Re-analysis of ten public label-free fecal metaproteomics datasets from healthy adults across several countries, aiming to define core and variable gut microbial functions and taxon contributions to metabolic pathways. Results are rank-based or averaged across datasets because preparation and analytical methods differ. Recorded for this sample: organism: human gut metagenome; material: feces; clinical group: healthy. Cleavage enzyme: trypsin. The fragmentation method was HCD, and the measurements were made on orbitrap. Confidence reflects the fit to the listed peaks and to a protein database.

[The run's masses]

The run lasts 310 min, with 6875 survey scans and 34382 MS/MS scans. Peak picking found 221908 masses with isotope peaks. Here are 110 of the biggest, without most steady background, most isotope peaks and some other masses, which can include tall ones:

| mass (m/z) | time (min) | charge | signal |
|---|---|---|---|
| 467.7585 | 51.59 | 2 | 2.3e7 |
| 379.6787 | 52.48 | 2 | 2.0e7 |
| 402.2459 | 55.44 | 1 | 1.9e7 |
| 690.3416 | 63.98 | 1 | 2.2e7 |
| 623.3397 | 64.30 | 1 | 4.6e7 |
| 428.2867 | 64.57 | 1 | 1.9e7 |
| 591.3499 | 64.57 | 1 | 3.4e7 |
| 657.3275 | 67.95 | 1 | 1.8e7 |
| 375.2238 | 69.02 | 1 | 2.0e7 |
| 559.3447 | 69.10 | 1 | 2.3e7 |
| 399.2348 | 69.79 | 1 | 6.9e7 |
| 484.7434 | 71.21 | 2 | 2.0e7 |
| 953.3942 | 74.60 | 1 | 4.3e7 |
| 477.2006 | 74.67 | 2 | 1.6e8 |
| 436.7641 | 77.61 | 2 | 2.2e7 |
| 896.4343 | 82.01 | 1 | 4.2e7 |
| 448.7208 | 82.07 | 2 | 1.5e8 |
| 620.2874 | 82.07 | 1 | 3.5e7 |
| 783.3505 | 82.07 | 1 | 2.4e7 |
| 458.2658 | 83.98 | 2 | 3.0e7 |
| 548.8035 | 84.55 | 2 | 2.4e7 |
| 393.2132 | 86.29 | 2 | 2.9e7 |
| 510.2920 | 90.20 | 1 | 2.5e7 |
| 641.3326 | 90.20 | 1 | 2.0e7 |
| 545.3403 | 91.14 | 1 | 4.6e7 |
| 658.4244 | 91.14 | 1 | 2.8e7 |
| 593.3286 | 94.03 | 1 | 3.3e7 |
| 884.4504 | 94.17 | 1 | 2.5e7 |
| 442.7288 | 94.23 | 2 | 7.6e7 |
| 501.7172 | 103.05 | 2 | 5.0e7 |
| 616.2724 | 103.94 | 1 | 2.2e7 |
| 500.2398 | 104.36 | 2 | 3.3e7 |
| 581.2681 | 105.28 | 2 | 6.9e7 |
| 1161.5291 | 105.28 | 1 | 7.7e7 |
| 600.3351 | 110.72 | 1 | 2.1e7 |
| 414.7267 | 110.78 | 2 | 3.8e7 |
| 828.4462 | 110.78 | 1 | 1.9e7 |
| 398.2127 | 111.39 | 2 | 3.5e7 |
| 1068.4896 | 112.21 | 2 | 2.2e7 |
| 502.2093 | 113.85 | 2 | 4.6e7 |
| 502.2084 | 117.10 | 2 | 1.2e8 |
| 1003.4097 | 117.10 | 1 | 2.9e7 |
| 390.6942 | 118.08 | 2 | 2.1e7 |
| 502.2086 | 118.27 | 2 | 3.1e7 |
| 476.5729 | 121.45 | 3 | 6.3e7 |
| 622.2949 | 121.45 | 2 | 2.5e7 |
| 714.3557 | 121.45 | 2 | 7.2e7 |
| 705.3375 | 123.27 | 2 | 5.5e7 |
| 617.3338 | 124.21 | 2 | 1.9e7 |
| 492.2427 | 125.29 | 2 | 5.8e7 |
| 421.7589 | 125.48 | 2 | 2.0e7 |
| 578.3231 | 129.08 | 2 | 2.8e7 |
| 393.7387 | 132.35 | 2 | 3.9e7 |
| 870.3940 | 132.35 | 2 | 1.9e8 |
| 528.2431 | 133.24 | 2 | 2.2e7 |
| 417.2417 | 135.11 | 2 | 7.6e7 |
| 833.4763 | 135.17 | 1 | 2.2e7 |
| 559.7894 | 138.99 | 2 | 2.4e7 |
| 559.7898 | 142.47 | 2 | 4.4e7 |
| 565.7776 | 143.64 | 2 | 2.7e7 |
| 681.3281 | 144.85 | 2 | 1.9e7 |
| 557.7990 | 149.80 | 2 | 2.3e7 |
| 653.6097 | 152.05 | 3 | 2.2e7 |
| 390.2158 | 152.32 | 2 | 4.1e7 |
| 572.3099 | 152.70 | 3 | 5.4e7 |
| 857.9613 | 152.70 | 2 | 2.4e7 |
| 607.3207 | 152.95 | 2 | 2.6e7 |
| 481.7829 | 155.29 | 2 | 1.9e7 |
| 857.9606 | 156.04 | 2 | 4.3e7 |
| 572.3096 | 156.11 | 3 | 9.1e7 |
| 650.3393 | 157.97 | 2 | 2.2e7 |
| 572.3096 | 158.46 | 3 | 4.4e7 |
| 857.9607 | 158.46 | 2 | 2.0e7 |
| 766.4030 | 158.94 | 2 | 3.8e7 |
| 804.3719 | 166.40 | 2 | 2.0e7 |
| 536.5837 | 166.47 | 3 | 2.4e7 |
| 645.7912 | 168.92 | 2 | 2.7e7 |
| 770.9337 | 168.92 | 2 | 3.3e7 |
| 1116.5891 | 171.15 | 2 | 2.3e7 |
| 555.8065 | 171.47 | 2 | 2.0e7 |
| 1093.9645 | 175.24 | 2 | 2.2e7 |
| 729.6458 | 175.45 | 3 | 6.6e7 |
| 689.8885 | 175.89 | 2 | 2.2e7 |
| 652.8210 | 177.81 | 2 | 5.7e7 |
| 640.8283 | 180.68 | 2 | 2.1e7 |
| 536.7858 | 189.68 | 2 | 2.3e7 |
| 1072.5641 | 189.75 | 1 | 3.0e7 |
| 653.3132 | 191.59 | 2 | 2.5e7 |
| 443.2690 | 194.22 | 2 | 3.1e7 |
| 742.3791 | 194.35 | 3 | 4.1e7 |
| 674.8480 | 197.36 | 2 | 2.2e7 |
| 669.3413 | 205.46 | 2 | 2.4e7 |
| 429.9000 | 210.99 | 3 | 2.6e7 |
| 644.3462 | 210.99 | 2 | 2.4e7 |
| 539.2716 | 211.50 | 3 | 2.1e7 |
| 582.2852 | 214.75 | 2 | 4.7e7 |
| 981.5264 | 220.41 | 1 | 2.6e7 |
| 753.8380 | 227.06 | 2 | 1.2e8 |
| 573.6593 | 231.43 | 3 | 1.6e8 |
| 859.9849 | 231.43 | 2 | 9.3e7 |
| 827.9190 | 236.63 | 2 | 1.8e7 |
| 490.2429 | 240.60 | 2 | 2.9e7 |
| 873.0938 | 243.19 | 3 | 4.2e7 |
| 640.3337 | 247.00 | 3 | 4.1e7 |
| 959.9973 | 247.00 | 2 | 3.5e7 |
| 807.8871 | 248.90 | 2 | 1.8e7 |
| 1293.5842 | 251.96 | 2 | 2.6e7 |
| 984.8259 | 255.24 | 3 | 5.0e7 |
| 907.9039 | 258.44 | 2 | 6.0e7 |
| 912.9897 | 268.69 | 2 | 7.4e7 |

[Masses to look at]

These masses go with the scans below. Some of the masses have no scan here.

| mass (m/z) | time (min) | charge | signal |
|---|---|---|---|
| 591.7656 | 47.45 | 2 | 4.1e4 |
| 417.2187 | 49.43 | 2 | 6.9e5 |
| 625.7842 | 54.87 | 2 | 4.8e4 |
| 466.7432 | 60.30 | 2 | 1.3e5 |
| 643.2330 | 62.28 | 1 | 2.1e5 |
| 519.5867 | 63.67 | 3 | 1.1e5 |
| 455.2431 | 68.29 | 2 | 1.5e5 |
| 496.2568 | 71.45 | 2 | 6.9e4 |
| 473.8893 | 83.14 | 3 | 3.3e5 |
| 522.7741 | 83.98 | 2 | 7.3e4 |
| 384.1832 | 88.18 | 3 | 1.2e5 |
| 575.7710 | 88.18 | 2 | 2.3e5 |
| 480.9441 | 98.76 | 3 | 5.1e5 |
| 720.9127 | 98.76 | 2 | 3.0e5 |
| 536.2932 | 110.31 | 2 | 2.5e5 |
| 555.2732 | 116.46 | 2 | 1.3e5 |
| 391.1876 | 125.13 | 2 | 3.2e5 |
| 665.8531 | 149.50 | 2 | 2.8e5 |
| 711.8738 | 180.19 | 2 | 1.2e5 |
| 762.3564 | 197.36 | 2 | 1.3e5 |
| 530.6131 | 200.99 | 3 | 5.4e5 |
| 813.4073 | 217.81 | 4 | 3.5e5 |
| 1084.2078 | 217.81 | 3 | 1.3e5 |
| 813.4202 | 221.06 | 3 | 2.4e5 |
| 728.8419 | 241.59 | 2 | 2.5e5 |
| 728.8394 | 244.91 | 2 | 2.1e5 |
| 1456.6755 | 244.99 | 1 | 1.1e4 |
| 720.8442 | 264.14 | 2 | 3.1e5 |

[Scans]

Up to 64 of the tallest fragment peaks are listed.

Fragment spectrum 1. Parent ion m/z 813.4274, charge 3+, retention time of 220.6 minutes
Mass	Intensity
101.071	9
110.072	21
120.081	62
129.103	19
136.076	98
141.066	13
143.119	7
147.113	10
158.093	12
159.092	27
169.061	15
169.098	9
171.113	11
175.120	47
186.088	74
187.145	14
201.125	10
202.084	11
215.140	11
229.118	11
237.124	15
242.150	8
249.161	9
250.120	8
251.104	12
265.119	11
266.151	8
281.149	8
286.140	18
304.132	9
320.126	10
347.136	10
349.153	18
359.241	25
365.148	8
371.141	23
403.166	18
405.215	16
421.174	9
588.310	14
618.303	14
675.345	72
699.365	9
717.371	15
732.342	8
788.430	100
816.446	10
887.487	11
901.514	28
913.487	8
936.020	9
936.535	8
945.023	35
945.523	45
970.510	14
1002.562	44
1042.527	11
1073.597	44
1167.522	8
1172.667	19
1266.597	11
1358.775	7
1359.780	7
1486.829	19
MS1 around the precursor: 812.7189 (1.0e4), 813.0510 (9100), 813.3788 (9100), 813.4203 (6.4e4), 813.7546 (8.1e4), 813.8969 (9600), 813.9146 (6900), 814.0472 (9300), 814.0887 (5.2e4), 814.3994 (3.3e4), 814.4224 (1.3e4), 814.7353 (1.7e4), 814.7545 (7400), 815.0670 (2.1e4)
Fragment assignments:
175.12  y1 +R
359.24  y3 +AL
588.31  y5 +ND
675.35  y6 +S
788.43  y7 +L
901.51  y8 +I
1002.56  y9 +T
1073.60  y10 +A
1172.67  y11 +V
1358.78  y13 +SV
1486.83  y15 +GA
945.02  y19++
186.09  b2 +AN
349.15  b3 +Y
1167.52  b12
1266.60  b13 +V
887.49  y18-H2O++
936.02  y19-H2O++
169.06  b2-NH3
158.09  a2
143.12  int(VA-CO)
169.10  int(PA)
171.11  int(VA)
187.15  int(TI-CO)
201.13  int(LS)
202.08  int(SN)
215.14  int(TI)
251.10  int(YS)
266.15  int(PPA)
347.14  int(NYS-H2O)
365.15  int(NYS)
110.07  Imm-H
136.08  Imm-Y
945.52  y19++ isotope
1359.78  y13 isotope
Matches: {"ANYSNPPAHGASVVATILSNDALR": 0.90}

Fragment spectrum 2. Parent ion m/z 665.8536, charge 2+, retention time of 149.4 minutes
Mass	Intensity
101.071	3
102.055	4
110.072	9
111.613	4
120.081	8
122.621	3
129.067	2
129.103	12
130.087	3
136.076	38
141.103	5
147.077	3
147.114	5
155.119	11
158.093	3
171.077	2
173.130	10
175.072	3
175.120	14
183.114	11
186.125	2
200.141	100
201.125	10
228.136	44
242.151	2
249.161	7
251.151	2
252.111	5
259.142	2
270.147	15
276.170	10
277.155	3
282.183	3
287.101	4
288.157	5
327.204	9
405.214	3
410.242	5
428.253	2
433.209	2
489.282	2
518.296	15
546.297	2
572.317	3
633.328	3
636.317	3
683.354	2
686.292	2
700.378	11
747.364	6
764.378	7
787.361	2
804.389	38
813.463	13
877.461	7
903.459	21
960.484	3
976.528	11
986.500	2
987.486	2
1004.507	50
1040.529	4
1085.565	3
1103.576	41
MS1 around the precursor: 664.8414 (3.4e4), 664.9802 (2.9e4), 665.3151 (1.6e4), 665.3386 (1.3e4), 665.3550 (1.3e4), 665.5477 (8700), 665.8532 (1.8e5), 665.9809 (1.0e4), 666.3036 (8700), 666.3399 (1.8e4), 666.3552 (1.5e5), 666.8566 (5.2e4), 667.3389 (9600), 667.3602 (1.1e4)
Fragment assignments:
175.12  y1 +R
276.17  y2 +T
405.21  y3 +E
518.30  y4 +I
633.33  y5 +D
747.36  y6 +N
804.39  y7 +G
903.46  y8 +V
1004.51  y9 +T
1103.58  y10 +V
228.14  b2 +NI
327.20  b3 +V
428.25  b4 +T
158.09  y1-NH3
259.14  y2-NH3
787.36  y7-NH3
986.50  y9-H2O
987.49  y9-NH3
1085.57  y10-H2O
410.24  b4-H2O
200.14  a2
173.13  int(VT-CO)
183.11  int(VT-H2O)
201.13  int(VT)
287.10  int(GND)
102.06  Imm-E
Matches: {"NIVTVGNDIETR": 0.99}

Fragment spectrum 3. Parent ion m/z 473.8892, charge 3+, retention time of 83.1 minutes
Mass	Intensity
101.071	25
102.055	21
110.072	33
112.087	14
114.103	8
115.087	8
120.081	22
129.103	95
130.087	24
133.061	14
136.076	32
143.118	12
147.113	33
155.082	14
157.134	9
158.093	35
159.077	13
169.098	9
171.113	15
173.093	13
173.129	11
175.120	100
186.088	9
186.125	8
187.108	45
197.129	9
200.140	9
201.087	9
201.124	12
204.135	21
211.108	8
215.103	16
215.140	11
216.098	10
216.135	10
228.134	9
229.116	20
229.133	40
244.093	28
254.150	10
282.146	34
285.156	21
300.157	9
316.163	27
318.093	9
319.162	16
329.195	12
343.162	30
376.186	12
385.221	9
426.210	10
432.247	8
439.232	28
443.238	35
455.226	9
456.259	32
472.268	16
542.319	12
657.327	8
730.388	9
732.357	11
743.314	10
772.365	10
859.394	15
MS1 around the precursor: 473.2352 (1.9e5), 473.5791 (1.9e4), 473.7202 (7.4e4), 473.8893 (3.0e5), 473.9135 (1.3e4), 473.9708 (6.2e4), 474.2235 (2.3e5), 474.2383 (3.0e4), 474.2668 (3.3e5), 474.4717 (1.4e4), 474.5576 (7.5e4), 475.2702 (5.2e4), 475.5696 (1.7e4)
Fragment assignments: no ion series assigned
Matches: no reliable match

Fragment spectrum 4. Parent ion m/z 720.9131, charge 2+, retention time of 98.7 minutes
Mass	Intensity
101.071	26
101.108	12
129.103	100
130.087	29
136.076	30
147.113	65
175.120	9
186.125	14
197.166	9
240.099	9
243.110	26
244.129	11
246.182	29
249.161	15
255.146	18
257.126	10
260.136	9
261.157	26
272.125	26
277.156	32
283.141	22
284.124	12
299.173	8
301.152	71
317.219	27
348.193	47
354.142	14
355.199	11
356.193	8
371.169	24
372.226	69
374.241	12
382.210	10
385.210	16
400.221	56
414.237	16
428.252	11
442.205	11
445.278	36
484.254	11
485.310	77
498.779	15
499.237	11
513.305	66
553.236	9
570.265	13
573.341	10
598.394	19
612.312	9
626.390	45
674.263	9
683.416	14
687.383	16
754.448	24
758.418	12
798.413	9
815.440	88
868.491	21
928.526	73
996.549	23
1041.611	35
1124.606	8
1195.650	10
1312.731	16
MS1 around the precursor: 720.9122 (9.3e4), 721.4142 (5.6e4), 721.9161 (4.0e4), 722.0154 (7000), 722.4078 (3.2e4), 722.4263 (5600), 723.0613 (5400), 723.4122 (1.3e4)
Fragment assignments:
147.11  y1 +K
246.18  y2 +V
317.22  y3 +A
445.28  y4 +Q
573.34  y5 +Q
687.38  y6 +N
758.42  y7 +A
815.44  y8 +G
928.53  y9 +I
1041.61  y10 +I
1312.73  y13 +GDV
186.13  b2 +KG
301.15  b3 +D
400.22  b4 +V
513.31  b5 +I
626.39  b6 +I
683.42  b7 +G
754.45  b8 +A
868.49  b9 +N
996.55  b10 +Q
498.78  b10++
1124.61  b11 +Q
1195.65  b12 +A
129.10  y1-H2O
130.09  y1-NH3
428.25  y4-NH3
798.41  y8-NH3
283.14  b3-H2O
284.12  b3-NH3
382.21  b4-H2O
101.11  a1
372.23  a4
485.31  a5
598.39  a6
243.11  int(NQ)
257.13  int(QQ)
272.13  int(GDV)
299.17  int(QAV)
356.19  int(IGAN)
371.17  int(NQQ)
385.21  int(GDVI)
442.21  int(ANQQ)
101.07  Imm-Q
Matches: {"KGDVIIGANQQAVK": 0.99}

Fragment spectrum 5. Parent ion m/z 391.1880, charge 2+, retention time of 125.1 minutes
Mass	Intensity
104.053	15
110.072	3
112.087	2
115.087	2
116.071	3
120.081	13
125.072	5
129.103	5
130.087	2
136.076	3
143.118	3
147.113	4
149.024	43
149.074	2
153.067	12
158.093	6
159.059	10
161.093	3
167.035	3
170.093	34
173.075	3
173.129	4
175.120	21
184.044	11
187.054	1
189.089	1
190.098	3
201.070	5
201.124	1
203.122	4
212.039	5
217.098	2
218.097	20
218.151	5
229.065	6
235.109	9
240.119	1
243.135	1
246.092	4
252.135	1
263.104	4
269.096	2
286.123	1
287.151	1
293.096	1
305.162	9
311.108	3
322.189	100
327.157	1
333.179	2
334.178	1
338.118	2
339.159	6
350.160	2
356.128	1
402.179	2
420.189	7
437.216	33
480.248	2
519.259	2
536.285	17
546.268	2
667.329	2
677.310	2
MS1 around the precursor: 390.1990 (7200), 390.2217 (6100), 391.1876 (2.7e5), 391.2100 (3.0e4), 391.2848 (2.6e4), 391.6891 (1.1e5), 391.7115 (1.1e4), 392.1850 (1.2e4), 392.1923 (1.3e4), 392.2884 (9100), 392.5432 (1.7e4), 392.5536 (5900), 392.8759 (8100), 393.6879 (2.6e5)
Fragment assignments: no ion series assigned
Matches: no reliable match

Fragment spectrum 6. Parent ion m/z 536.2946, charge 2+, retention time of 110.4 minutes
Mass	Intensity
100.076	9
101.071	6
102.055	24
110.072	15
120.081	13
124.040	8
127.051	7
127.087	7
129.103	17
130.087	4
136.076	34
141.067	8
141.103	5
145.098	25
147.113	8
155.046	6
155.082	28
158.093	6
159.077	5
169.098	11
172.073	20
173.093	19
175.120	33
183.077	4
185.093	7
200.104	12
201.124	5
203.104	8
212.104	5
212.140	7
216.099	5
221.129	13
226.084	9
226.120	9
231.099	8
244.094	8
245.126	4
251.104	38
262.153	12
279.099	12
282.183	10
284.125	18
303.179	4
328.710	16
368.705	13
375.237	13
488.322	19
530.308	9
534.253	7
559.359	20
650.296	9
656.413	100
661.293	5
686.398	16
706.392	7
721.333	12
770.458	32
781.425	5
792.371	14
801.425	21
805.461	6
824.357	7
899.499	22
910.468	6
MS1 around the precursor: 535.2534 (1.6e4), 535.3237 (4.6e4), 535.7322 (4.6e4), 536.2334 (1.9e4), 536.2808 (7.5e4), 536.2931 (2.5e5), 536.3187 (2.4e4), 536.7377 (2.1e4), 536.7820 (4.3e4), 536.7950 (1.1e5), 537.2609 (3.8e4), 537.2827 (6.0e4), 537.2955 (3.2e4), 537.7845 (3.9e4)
Fragment assignments:
175.12  y1 +R
262.15  y2 +S
375.24  y3 +I
488.32  y4 +L
559.36  y5 +A
656.41  y6 +P
328.71  y6++
770.46  y7 +N
899.50  y8 +E
173.09  b2 +AT
158.09  y1-NH3
245.13  y2-NH3
155.08  b2-H2O
284.13  b3-H2O
145.10  a2
141.10  int(PA-CO)
169.10  int(PA)
201.12  int(IS)
203.10  int(TE-CO)
212.10  int(NP)
216.10  int(EN-CO)
226.08  int(EN-H2O)
231.10  int(TE)
244.09  int(EN)
282.18  int(PAL)
102.06  Imm-E
Matches: {"ATENPALISR": 0.99}

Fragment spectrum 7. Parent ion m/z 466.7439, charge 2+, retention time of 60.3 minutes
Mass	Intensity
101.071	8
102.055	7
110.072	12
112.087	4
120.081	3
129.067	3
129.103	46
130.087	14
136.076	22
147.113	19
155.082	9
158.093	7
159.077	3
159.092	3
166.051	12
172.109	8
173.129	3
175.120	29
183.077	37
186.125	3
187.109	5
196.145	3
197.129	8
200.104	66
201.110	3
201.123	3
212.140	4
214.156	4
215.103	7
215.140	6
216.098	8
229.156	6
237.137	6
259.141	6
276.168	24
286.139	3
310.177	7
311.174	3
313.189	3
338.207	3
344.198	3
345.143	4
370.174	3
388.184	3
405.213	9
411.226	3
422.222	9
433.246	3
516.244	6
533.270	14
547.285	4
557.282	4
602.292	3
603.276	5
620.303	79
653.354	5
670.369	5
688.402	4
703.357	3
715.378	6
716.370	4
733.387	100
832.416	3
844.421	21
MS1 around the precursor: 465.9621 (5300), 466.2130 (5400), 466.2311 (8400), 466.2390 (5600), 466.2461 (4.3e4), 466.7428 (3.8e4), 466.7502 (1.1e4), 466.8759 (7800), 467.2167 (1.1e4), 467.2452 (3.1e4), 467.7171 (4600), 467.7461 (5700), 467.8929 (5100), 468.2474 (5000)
Fragment assignments:
175.12  y1 +R
276.17  y2 +T
405.21  y3 +E
533.27  y4 +Q
620.30  y5 +S
733.39  y6 +L
200.10  b2 +AQ
313.19  b3 +L
158.09  y1-NH3
259.14  y2-NH3
388.18  y3-NH3
516.24  y4-NH3
602.29  y5-H2O
603.28  y5-NH3
715.38  y6-H2O
844.42  y7-NH3
422.22  y7-H2O++
183.08  b2-NH3
172.11  a2
173.13  int(LS-CO)
201.12  int(LS)
216.10  int(SQ)
345.14  int(SQE)
101.07  Imm-Q
102.06  Imm-E
112.09  Imm-R-NH3
201.11  b2 isotope
Matches: {"AQLSQETR": 0.99}

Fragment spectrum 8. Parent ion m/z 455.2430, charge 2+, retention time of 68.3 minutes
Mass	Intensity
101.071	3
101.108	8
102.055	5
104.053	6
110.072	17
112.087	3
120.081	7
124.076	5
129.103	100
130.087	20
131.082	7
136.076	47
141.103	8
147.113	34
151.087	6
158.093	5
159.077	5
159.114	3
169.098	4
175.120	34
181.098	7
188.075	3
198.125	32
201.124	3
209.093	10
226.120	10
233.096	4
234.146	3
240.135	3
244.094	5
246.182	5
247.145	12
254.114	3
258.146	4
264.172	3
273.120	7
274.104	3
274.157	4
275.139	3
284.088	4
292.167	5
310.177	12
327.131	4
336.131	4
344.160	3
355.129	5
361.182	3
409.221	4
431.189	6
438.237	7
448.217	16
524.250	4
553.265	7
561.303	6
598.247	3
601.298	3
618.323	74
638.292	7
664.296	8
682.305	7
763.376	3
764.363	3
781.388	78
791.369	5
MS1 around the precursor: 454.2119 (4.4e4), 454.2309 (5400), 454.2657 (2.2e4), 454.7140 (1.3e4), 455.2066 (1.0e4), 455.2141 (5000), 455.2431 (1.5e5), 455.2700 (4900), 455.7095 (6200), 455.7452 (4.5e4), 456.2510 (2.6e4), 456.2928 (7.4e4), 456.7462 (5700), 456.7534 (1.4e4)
Fragment assignments:
175.12  y1 +R
361.18  y3 +AD
448.22  y4 +S
561.30  y5 +I
618.32  y6 +G
781.39  y7 +Y
292.17  b2 +KY
158.09  y1-NH3
273.12  y2-NH3
344.16  y3-NH3
431.19  y4-NH3
601.30  y6-NH3
763.38  y7-H2O
764.36  y7-NH3
274.16  b2-H2O
275.14  b2-NH3
101.11  a1
264.17  a2
131.08  int(SA-CO)
159.08  int(SA)
201.12  int(IS)
240.14  int(GIS-H2O)
258.15  int(GIS)
274.10  int(SAD)
112.09  Imm-R-NH3
136.08  Imm-Y
Matches: {"KYGISADR": 0.99}

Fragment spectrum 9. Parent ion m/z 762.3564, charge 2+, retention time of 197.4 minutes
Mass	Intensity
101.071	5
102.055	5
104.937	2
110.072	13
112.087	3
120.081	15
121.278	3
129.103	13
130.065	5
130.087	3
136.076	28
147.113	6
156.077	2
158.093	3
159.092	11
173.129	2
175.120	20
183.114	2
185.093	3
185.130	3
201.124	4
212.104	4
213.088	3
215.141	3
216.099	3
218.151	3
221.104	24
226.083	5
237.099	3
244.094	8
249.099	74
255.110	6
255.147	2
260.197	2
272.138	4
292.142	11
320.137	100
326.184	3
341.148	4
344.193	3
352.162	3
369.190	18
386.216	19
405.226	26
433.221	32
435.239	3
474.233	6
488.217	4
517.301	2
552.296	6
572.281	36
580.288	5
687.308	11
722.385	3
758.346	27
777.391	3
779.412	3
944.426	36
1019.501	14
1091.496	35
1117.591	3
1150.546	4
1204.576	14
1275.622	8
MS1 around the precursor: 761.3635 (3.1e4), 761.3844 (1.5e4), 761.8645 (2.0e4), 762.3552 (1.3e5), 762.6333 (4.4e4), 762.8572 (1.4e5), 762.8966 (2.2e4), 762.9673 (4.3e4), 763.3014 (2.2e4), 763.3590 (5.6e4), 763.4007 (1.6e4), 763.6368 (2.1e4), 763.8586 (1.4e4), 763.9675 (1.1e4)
Fragment assignments:
175.12  y1 +R
386.22  y3 +PN
572.28  y5 +GE
687.31  y6 +D
758.35  y7 +A
944.43  y8 +W
1091.50  y9 +F
1204.58  y10 +L
1275.62  y11 +A
249.10  b2 +(pyro)-QH
320.14  b3 +A
433.22  b4 +L
580.29  b5 +F
158.09  y1-NH3
272.14  y2-NH3
369.19  y3-NH3
221.10  a2
292.14  a3
405.23  a4
552.30  a5
185.13  int(AL)
212.10  int(PN)
244.09  int(ADG)
341.15  int(EPN)
101.07  Imm-Q
102.06  Imm-E
110.07  Imm-H
112.09  Imm-R-NH3
120.08  Imm-F
159.09  Imm-W
Matches: {"(pyro)-QHALFWADGEPNR": 0.99}

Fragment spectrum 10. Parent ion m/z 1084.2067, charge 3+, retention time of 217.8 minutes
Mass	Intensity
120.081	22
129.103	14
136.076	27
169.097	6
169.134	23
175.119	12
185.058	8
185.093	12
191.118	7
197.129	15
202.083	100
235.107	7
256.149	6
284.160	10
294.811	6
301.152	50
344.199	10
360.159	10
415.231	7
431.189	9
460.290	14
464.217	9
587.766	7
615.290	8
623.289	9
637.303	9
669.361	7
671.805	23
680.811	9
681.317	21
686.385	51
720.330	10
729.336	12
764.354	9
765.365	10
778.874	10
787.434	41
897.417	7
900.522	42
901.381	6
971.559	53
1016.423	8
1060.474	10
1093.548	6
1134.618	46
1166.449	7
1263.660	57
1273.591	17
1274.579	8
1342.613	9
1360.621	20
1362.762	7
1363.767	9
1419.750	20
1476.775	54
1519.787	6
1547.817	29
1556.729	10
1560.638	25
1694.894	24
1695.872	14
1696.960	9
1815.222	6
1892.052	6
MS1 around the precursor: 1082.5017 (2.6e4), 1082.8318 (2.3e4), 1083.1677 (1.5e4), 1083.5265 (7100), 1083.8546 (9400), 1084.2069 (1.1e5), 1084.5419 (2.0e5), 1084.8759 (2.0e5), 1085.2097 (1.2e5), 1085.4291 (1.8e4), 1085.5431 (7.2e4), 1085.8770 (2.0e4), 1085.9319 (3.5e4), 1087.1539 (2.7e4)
Fragment assignments:
175.12  y1 +R
460.29  y4 +IAT
686.39  y6 +PE
787.43  y7 +T
900.52  y8 +I
971.56  y9 +A
1134.62  y10 +Y
1263.66  y11 +E
1419.75  y13 +GV
1476.78  y14 +G
1547.82  y15 +A
1694.89  y16 +F
202.08  b2 +SN
301.15  b3 +V
464.22  b4 +Y
764.35  b7 +GKN(deam)
587.77  b11++
1273.59  b12 +V
637.30  b12++
1360.62  b13 +S
680.81  b13++
729.34  b14++ +P
1556.73  b15 +V
778.87  b15++
669.36  y6-NH3
185.06  b2-NH3
1342.61  b13-H2O
671.81  b13-H2O++
720.33  b14-H2O++
169.13  int(PV-CO)
185.09  int(SP)
197.13  int(PV)
235.11  int(YA)
284.16  int(VSP)
344.20  int(PVF)
120.08  Imm-F
136.08  Imm-Y
Matches: {"SNVYGKN(deam)HDTGVSPVFAGGVEYAITPEIATR": 0.90}

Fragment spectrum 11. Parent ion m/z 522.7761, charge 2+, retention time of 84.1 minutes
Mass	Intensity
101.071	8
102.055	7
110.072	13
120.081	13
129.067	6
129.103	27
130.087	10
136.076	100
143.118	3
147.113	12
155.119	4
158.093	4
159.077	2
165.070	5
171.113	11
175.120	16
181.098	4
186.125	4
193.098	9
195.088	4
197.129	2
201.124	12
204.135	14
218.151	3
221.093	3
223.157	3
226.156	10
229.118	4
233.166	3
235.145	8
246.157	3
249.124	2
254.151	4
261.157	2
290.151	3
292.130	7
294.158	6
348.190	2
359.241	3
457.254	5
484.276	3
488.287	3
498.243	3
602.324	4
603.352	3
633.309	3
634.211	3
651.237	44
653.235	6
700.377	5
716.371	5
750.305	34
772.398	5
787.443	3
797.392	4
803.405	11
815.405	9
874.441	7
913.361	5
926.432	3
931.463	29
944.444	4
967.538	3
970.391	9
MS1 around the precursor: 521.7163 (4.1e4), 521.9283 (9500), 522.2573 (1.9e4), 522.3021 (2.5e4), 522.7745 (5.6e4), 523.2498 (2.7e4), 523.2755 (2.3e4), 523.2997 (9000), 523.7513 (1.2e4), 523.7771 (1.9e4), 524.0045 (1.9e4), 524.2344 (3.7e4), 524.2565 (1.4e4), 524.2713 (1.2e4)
Fragment assignments:
175.12  y1 +R
246.16  y2 +A
359.24  y3 +I
488.29  y4 +E
602.32  y5 +N
716.37  y6 +N
803.41  y7 +S
874.44  y8 +A
931.46  y9 +G
171.11  b2 +IG
158.09  y1-NH3
143.12  a2
102.06  Imm-E
Matches: {"IGASNNEIAR": 0.99}

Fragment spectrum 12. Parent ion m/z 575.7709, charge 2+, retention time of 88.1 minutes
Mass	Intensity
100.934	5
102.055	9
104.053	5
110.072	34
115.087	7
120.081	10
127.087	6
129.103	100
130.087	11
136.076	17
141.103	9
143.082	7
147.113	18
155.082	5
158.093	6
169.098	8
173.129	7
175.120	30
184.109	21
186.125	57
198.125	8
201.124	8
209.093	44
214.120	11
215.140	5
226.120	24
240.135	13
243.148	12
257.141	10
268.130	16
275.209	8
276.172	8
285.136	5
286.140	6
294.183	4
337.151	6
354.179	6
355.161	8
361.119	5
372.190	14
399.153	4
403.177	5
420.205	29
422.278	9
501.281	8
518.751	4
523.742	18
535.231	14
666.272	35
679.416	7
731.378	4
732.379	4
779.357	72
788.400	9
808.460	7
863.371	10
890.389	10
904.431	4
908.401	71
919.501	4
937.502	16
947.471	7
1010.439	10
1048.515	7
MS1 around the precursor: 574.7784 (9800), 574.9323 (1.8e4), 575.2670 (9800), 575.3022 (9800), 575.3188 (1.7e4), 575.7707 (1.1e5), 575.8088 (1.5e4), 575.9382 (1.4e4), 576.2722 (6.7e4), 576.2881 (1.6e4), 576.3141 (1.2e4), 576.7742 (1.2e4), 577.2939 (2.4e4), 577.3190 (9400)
Fragment assignments:
175.12  y1 +R
420.21  y3 +NM
535.23  y4 +D
666.27  y5 +M
779.36  y6 +L
908.40  y7 +E
518.75  y8++ +K
243.15  b2 +NK
372.19  b3 +E
158.09  y1-NH3
403.18  y3-NH3
890.39  y7-H2O
226.12  b2-NH3
354.18  b3-H2O
355.16  b3-NH3
361.12  int(MDN)
102.06  Imm-E
104.05  Imm-M
Matches: {"NKELMDNMR": 0.99}
Another precursor seems to contribute: NVEEGTVFKK, 2+, precursor 575.81. Ions: y1 147.11, b2 214.12, y2 275.21, y3 422.28, y6 679.42, y7 808.46, y8 937.50

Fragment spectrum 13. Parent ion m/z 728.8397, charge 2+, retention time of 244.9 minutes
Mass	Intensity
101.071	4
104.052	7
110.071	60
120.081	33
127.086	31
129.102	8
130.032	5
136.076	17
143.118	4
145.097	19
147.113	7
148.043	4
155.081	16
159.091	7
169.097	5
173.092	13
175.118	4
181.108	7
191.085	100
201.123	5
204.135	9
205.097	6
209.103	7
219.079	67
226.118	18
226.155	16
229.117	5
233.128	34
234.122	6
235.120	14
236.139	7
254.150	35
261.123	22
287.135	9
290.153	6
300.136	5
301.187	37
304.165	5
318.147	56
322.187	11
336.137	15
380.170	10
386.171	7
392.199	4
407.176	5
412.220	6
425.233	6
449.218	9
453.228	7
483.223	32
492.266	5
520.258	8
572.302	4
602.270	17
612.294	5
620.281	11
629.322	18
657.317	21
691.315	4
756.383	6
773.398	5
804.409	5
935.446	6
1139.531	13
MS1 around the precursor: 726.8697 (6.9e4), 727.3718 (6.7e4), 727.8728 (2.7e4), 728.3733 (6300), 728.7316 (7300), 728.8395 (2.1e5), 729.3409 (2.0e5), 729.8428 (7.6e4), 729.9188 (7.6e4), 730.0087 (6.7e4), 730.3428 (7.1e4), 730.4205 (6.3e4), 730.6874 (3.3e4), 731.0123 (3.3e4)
Fragment assignments:
386.17  y3 +YGF
483.22  y4 +P
620.28  y5 +H
691.32  y6 +A
804.41  y7 +L
935.45  y8 +M
1139.53  y10 +GF
219.08  b2 +M(ox)A
318.15  b3 +V
205.10  y2-H2O
155.08  b2-CH4SO
254.15  b3-CH4SO
300.14  b3-H2O
773.40  b8-CH4SO
191.09  a2
290.15  a3
181.11  int(AH-CO)
209.10  int(AH)
233.13  int(PY-CO)
235.12  int(HP)
261.12  int(PY)
304.17  int(VGF)
322.19  int(LAH)
336.14  int(GFM)
392.20  int(FML)
449.22  int(GFML)
453.23  int(MLAH)
104.05  Imm-M
110.07  Imm-H
120.08  Imm-F
136.08  Imm-Y
Matches: {"M(ox)AVGFMLAHPYGF": 0.99}

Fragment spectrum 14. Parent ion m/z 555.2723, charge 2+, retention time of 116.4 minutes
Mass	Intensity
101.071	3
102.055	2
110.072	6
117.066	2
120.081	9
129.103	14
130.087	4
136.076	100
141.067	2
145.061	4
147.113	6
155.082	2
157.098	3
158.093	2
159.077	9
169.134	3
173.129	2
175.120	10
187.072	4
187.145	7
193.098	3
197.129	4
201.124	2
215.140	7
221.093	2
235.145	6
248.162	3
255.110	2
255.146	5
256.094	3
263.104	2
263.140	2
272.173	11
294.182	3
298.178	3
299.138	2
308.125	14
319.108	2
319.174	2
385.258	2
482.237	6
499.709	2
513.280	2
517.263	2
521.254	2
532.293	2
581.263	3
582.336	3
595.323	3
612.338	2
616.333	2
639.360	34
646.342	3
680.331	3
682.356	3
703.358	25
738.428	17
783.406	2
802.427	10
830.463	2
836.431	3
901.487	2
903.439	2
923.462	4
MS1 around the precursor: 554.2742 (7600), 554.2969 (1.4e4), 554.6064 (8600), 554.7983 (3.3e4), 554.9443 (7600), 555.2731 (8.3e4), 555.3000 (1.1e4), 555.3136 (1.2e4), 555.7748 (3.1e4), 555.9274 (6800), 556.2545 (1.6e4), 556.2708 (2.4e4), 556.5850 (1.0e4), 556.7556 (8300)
Fragment assignments:
175.12  y1 +R
272.17  y2 +P
385.26  y3 +I
532.29  y4 +M(ox)
646.34  y5 +N
703.36  y6 +G
802.43  y7 +V
145.06  b2 +SG
308.13  b3 +Y
158.09  y1-NH3
255.15  y2-NH3
582.34  y5-CH4SO
639.36  y6-CH4SO
738.43  y7-CH4SO
901.49  y8-CH4SO
117.07  a2
129.10  int(VG-CO)
157.10  int(VG)
193.10  int(GY-CO)
221.09  int(GY)
235.15  int(YV-CO)
263.14  int(YV)
319.11  int(GNM(ox))
136.08  Imm-Y
Matches: {"SGYVGNM(ox)IPR": 0.99}

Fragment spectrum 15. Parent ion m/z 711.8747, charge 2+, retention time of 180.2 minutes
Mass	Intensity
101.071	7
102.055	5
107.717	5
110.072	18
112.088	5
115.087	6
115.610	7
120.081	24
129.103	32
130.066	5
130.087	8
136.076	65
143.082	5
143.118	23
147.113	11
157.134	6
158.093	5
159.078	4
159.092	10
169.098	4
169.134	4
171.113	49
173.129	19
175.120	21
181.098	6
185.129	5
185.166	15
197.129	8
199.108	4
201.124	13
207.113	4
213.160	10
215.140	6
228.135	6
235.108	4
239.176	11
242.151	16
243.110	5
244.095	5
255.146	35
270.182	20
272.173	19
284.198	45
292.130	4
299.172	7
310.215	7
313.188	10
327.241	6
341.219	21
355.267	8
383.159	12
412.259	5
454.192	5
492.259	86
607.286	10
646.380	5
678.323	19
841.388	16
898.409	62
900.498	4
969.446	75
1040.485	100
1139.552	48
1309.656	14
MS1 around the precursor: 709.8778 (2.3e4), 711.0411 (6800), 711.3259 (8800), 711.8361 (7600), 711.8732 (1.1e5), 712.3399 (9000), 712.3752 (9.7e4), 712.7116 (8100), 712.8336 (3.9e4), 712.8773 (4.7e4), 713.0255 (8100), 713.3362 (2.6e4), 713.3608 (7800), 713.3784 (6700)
Fragment assignments:
175.12  y1 +R
272.17  y2 +P
492.26  y4 +GY
607.29  y5 +D
678.32  y6 +A
841.39  y7 +Y
898.41  y8 +G
969.45  y9 +A
1040.49  y10 +A
1139.55  y11 +V
1309.66  y13 +GI
171.11  b2 +IG
284.20  b3 +I
158.09  y1-NH3
255.15  y2-NH3
143.12  a2
115.09  int(AA-CO)
143.08  int(AA)
185.17  int(IV-CO)
207.11  int(YA-CO)
213.16  int(IV)
235.11  int(YA)
242.15  int(VAA)
244.10  int(ADG)
270.18  int(GIV)
292.13  int(AGY)
299.17  int(VAAG)
341.22  int(GIVA)
112.09  Imm-R-NH3
136.08  Imm-Y
Matches: {"IGIVAAGYADGYPR": 0.99}

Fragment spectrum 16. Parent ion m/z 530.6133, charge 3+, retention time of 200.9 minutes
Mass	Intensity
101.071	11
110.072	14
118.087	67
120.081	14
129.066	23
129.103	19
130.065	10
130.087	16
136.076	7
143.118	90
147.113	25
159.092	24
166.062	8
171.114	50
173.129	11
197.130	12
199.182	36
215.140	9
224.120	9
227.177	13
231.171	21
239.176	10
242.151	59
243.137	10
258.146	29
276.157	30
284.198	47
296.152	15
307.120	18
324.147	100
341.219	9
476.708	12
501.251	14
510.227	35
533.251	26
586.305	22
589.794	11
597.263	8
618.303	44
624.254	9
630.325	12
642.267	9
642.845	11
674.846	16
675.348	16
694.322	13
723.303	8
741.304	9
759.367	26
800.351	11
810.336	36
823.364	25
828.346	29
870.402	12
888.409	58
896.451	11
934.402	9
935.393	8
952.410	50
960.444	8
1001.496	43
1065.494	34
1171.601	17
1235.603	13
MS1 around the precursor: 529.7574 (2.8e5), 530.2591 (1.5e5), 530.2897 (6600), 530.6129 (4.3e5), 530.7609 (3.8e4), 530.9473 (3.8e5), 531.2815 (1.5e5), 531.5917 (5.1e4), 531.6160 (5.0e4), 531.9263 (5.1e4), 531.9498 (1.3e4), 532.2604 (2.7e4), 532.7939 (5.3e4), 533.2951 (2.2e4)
Fragment assignments:
147.11  y1 +K
276.16  y2 +E
694.32  y5 +M(ox)RD
823.36  y6 +E
952.41  y7 +E
476.71  y7++
1065.49  y8 +L
533.25  y8++
589.79  y9++ +L
1235.60  y10 +G
618.30  y10++
674.85  y11++ +L
129.07  b2 +AG
242.15  b3 +L
129.10  y1-H2O
130.09  y1-NH3
258.15  y2-H2O
630.33  y5-CH4SO
759.37  y6-CH4SO
888.41  y7-CH4SO
934.40  y7-H2O
1001.50  y8-CH4SO
501.25  y8-CH4SO++
1171.60  y10-CH4SO
586.31  y10-CH4SO++
642.85  y11-CH4SO++
101.07  a2
284.20  int(GLL)
341.22  int(GLLG)
675.35  y11++ isotope
Matches: {"AGLLGLLEEM(ox)RDEK": 0.50, "AGLLGILEEM(ox)RDEK": 0.50}

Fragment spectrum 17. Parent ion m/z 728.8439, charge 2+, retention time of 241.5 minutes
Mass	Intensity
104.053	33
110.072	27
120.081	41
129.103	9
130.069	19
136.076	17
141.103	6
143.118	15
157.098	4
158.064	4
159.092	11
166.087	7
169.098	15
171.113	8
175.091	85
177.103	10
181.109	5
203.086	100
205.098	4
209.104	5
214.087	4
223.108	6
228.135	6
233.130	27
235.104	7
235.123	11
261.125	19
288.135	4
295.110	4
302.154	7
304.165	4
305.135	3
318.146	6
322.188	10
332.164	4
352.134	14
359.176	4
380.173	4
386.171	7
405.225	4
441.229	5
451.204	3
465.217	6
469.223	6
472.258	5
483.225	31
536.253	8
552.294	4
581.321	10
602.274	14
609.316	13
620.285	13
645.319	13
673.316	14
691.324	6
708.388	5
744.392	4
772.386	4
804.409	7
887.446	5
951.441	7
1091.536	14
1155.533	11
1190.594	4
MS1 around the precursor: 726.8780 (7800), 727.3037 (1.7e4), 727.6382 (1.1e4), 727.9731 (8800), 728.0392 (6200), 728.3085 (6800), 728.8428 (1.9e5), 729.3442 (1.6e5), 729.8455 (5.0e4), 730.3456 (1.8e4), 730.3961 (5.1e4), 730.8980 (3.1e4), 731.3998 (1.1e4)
The same precursor as scan 13, but 3 min earlier. A modification may sit on another residue here, which would move the fragments between the two sites. The peaks in common include that scan's y3, y4, y5, y6 and y7.
Fragment assignments:
166.09  y1 +F
223.11  y2 +G
386.17  y3 +Y
483.23  y4 +P
620.29  y5 +H
691.32  y6 +A
804.41  y7 +L
951.44  y8 +M(ox)
1155.53  y10 +GF
203.09  b2 +MA
302.15  b3 +V
359.18  b4 +G
205.10  y2-H2O
465.22  y4-H2O
887.45  y8-CH4SO
1091.54  y10-CH4SO
175.09  a2
129.10  int(VG-CO)
143.12  int(AV-CO)
157.10  int(VG)
171.11  int(AV)
181.11  int(AH-CO)
209.10  int(AH)
228.14  int(AVG)
233.13  int(PY-CO)
261.13  int(PY)
295.11  int(FM(ox))
304.17  int(VGF)
318.15  int(PYG)
322.19  int(LAH)
332.16  int(M(ox)LA)
352.13  int(GFM(ox))
451.20  int(VGFM(ox))
469.22  int(M(ox)LAH)
104.05  Imm-M
110.07  Imm-H
120.08  Imm-F
136.08  Imm-Y
Matches: {"MAVGFM(ox)LAHPYGF": 0.99}

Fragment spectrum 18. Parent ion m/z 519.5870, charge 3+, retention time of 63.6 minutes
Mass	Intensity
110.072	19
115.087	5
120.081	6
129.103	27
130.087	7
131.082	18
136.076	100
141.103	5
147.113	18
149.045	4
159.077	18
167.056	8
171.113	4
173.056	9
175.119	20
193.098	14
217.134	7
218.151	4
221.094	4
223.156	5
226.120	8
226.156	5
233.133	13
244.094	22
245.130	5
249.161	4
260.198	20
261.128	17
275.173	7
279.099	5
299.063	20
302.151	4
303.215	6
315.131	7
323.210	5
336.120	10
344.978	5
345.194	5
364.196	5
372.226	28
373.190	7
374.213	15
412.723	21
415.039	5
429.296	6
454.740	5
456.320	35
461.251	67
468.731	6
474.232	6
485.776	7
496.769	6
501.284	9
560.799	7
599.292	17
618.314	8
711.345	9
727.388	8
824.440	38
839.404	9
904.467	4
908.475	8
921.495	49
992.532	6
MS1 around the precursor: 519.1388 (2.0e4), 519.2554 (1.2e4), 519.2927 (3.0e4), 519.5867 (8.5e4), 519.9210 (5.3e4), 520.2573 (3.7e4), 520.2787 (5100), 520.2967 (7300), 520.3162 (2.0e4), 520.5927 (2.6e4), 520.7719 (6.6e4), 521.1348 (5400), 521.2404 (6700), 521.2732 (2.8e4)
Fragment assignments:
175.12  y1 +R
599.29  y5
727.39  y6 +K
364.20  y6++
824.44  y7 +P
412.72  y7++
921.50  y8 +P
461.25  y8++
992.53  y9 +A
496.77  y9++
560.80  y11++ +GA
618.31  y12++ +D
159.08  b2 +TG
904.47  y8-NH3
131.08  a2
173.06  int(DG)
193.10  int(GY-CO)
221.09  int(GY)
226.16  int(PK)
244.09  int(DGA)
279.10  int(YD)
315.13  int(DGAA)
323.21  int(PPK)
336.12  int(GYD)
110.07  Imm-H
136.08  Imm-Y
Matches: {"TGYDGAAPPKGETHR": 0.99}

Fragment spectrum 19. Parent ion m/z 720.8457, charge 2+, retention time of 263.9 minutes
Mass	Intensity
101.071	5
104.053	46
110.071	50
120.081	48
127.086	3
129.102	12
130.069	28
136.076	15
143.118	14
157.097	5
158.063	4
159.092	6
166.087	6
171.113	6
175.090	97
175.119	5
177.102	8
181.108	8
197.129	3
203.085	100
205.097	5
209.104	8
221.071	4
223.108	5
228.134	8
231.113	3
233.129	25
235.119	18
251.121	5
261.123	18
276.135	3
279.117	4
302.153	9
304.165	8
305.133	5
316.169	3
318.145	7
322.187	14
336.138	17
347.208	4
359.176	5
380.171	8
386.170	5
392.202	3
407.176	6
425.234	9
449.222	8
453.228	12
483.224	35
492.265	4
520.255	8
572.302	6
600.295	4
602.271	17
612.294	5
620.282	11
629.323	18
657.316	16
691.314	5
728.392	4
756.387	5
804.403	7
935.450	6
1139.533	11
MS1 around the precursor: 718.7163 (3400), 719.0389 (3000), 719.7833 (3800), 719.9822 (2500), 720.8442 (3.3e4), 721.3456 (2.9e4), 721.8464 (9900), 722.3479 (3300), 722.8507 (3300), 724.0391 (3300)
Against scan 13, the neutral mass is about 15.99 Da lighter. Shared peaks include that scan's y3, y4, y5, y6, y7, y8 and y10. Shifted by that mass: that scan's b2 to 203.09, b3 to 302.15.
Fragment assignments:
166.09  y1 +F
223.11  y2 +G
386.17  y3 +Y
483.22  y4 +P
620.28  y5 +H
691.31  y6 +A
804.40  y7 +L
935.45  y8 +M
1139.53  y10 +GF
203.09  b2 +MA
302.15  b3 +V
359.18  b4 +G
205.10  y2-H2O
175.09  a2
129.10  int(VG-CO)
143.12  int(AV-CO)
157.10  int(VG)
171.11  int(AV)
181.11  int(AH-CO)
209.10  int(AH)
228.13  int(AVG)
233.13  int(PY-CO)
235.12  int(HP)
251.12  int(FM-CO)
261.12  int(PY)
279.12  int(FM)
304.17  int(VGF)
316.17  int(MLA)
318.15  int(PYG)
322.19  int(LAH)
336.14  int(GFM)
392.20  int(FML)
449.22  int(GFML)
453.23  int(MLAH)
104.05  Imm-M
110.07  Imm-H
120.08  Imm-F
136.08  Imm-Y
Matches: {"MAVGFMLAHPYGF": 0.99}

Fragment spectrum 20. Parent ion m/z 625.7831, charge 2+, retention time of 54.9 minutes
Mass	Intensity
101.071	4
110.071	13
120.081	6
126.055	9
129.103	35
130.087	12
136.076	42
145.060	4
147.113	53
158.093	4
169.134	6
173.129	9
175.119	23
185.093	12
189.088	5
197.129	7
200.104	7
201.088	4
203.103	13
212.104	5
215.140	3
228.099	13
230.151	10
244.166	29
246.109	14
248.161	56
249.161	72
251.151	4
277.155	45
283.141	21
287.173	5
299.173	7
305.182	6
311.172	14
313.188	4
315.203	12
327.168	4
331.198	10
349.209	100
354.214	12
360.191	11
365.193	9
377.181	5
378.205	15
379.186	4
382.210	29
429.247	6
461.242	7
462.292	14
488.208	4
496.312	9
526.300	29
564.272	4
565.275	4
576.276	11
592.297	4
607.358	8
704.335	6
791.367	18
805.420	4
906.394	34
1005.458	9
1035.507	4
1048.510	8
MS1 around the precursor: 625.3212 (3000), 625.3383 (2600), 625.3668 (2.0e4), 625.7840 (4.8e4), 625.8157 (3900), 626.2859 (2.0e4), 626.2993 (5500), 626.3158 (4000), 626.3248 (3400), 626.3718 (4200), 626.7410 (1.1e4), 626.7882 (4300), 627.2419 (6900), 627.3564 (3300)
Fragment assignments:
175.12  y1 +R
377.18  y3 +SD
576.28  y5 +AQ
704.34  y6 +Q
791.37  y7 +S
906.39  y8 +D
1005.46  y9 +V
145.06  b2 +SG
246.11  b3 +T
158.09  y1-NH3
488.21  y4-NH3
228.10  b3-H2O
327.17  b4-H2O
101.07  Imm-Q
Matches: {"SGTVDSQAQSDR": 0.99}

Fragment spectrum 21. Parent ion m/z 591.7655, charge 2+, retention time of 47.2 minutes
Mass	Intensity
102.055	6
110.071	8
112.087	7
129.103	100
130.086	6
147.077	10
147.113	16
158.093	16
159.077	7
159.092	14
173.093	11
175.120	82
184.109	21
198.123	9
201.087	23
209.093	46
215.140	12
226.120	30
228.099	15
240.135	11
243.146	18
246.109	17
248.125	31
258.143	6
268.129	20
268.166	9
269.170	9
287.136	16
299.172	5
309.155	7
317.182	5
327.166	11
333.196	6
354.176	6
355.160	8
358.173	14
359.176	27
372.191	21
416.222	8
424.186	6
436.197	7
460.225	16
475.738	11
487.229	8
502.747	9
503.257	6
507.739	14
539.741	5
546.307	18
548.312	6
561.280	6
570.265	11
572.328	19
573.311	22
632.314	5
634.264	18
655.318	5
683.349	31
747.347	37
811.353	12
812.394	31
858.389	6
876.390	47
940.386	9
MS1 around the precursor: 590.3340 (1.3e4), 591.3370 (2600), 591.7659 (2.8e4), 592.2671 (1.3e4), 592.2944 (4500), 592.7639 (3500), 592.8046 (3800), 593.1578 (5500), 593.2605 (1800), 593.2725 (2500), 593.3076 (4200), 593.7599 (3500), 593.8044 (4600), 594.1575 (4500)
Compared with scan 12, the neutral mass is about 31.99 Da heavier. Recurring here: that scan's b2, b3 and y1. Shifted by that mass: that scan's y6 to 811.35, y7 to 940.39.
Fragment assignments:
175.12  y1 +R
436.20  y3 +NM(ox)
811.35  y6 +LM(ox)D
940.39  y7 +E
243.15  b2 +NK
372.19  b3 +E
632.31  b5 +LM(ox)
747.35  b6 +D
158.09  y1-NH3
487.23  y4-CH4SO
634.26  y5-CH4SO
876.39  y7-CH4SO
226.12  b2-NH3
354.18  b3-H2O
355.16  b3-NH3
102.06  Imm-E
112.09  Imm-R-NH3
Matches: {"NKELM(ox)DNM(ox)R": 0.99}

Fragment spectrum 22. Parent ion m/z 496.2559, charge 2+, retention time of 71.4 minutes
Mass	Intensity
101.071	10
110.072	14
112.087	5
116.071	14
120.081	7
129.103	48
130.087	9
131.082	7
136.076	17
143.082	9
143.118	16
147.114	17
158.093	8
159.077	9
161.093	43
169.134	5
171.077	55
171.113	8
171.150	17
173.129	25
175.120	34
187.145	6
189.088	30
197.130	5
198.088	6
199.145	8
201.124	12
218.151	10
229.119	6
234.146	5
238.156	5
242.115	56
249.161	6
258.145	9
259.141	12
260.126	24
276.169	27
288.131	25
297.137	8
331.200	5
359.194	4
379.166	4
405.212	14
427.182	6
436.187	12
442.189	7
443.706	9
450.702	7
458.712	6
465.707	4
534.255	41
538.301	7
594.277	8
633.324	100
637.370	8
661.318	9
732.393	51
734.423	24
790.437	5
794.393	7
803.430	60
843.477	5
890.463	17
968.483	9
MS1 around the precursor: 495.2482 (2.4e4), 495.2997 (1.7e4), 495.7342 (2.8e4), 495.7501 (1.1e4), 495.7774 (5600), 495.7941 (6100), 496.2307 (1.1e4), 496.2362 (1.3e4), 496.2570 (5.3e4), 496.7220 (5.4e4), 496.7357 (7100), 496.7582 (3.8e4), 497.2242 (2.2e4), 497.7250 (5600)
Fragment assignments:
175.12  y1 +R
276.17  y2 +T
405.21  y3 +E
534.26  y4 +E
633.32  y5 +V
732.39  y6 +V
803.43  y7 +A
890.46  y8 +S
189.09  b2 +TS
260.13  b3 +A
359.19  b4 +V
158.09  y1-NH3
259.14  y2-NH3
171.08  b2-H2O
242.12  b3-H2O
161.09  a2
331.20  a4
131.08  int(SA-CO)
143.12  int(AV-CO)
159.08  int(SA)
171.11  int(AV)
171.15  int(VV-CO)
199.15  int(VV)
201.12  int(VE-CO)
229.12  int(VE)
258.15  int(SAV)
112.09  Imm-R-NH3
Matches: {"TSAVVEETR": 0.99}

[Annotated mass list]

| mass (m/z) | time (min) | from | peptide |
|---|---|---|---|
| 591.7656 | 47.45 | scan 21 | NKELM(ox)DNM(ox)R |
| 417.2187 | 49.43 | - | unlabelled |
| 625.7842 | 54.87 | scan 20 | SGTVDSQAQSDR |
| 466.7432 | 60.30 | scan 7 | AQLSQETR |
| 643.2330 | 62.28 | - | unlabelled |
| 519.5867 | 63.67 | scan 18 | TGYDGAAPPKGETHR |
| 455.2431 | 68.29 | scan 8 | KYGISADR |
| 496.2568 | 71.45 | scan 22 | TSAVVEETR |
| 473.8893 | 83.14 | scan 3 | unlabelled |
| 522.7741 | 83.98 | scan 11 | IGASNNEIAR |
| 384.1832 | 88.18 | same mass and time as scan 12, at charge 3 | NKELMDNMR |
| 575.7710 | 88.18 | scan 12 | NKELMDNMR |
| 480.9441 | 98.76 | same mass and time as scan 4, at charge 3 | KGDVIIGANQQAVK |
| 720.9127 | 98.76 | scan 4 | KGDVIIGANQQAVK |
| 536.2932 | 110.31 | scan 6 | ATENPALISR |
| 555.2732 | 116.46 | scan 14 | SGYVGNM(ox)IPR |
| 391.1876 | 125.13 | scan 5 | unlabelled |
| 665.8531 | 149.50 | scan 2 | NIVTVGNDIETR |
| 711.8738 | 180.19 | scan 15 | IGIVAAGYADGYPR |
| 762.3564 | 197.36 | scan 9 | (pyro)-QHALFWADGEPNR |
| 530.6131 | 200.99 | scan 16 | AGLLGLLEEM(ox)RDEK (I or L uncertain) |
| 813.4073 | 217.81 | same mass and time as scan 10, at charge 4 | SNVYGKN(deam)HDTGVSPVFAGGVEYAITPEIATR |
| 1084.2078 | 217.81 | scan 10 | SNVYGKN(deam)HDTGVSPVFAGGVEYAITPEIATR |
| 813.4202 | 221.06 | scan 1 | ANYSNPPAHGASVVATILSNDALR |
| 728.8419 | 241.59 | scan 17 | MAVGFM(ox)LAHPYGF |
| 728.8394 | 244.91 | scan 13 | M(ox)AVGFMLAHPYGF |
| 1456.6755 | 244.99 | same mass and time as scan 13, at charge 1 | M(ox)AVGFMLAHPYGF |
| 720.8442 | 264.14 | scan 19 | MAVGFMLAHPYGF |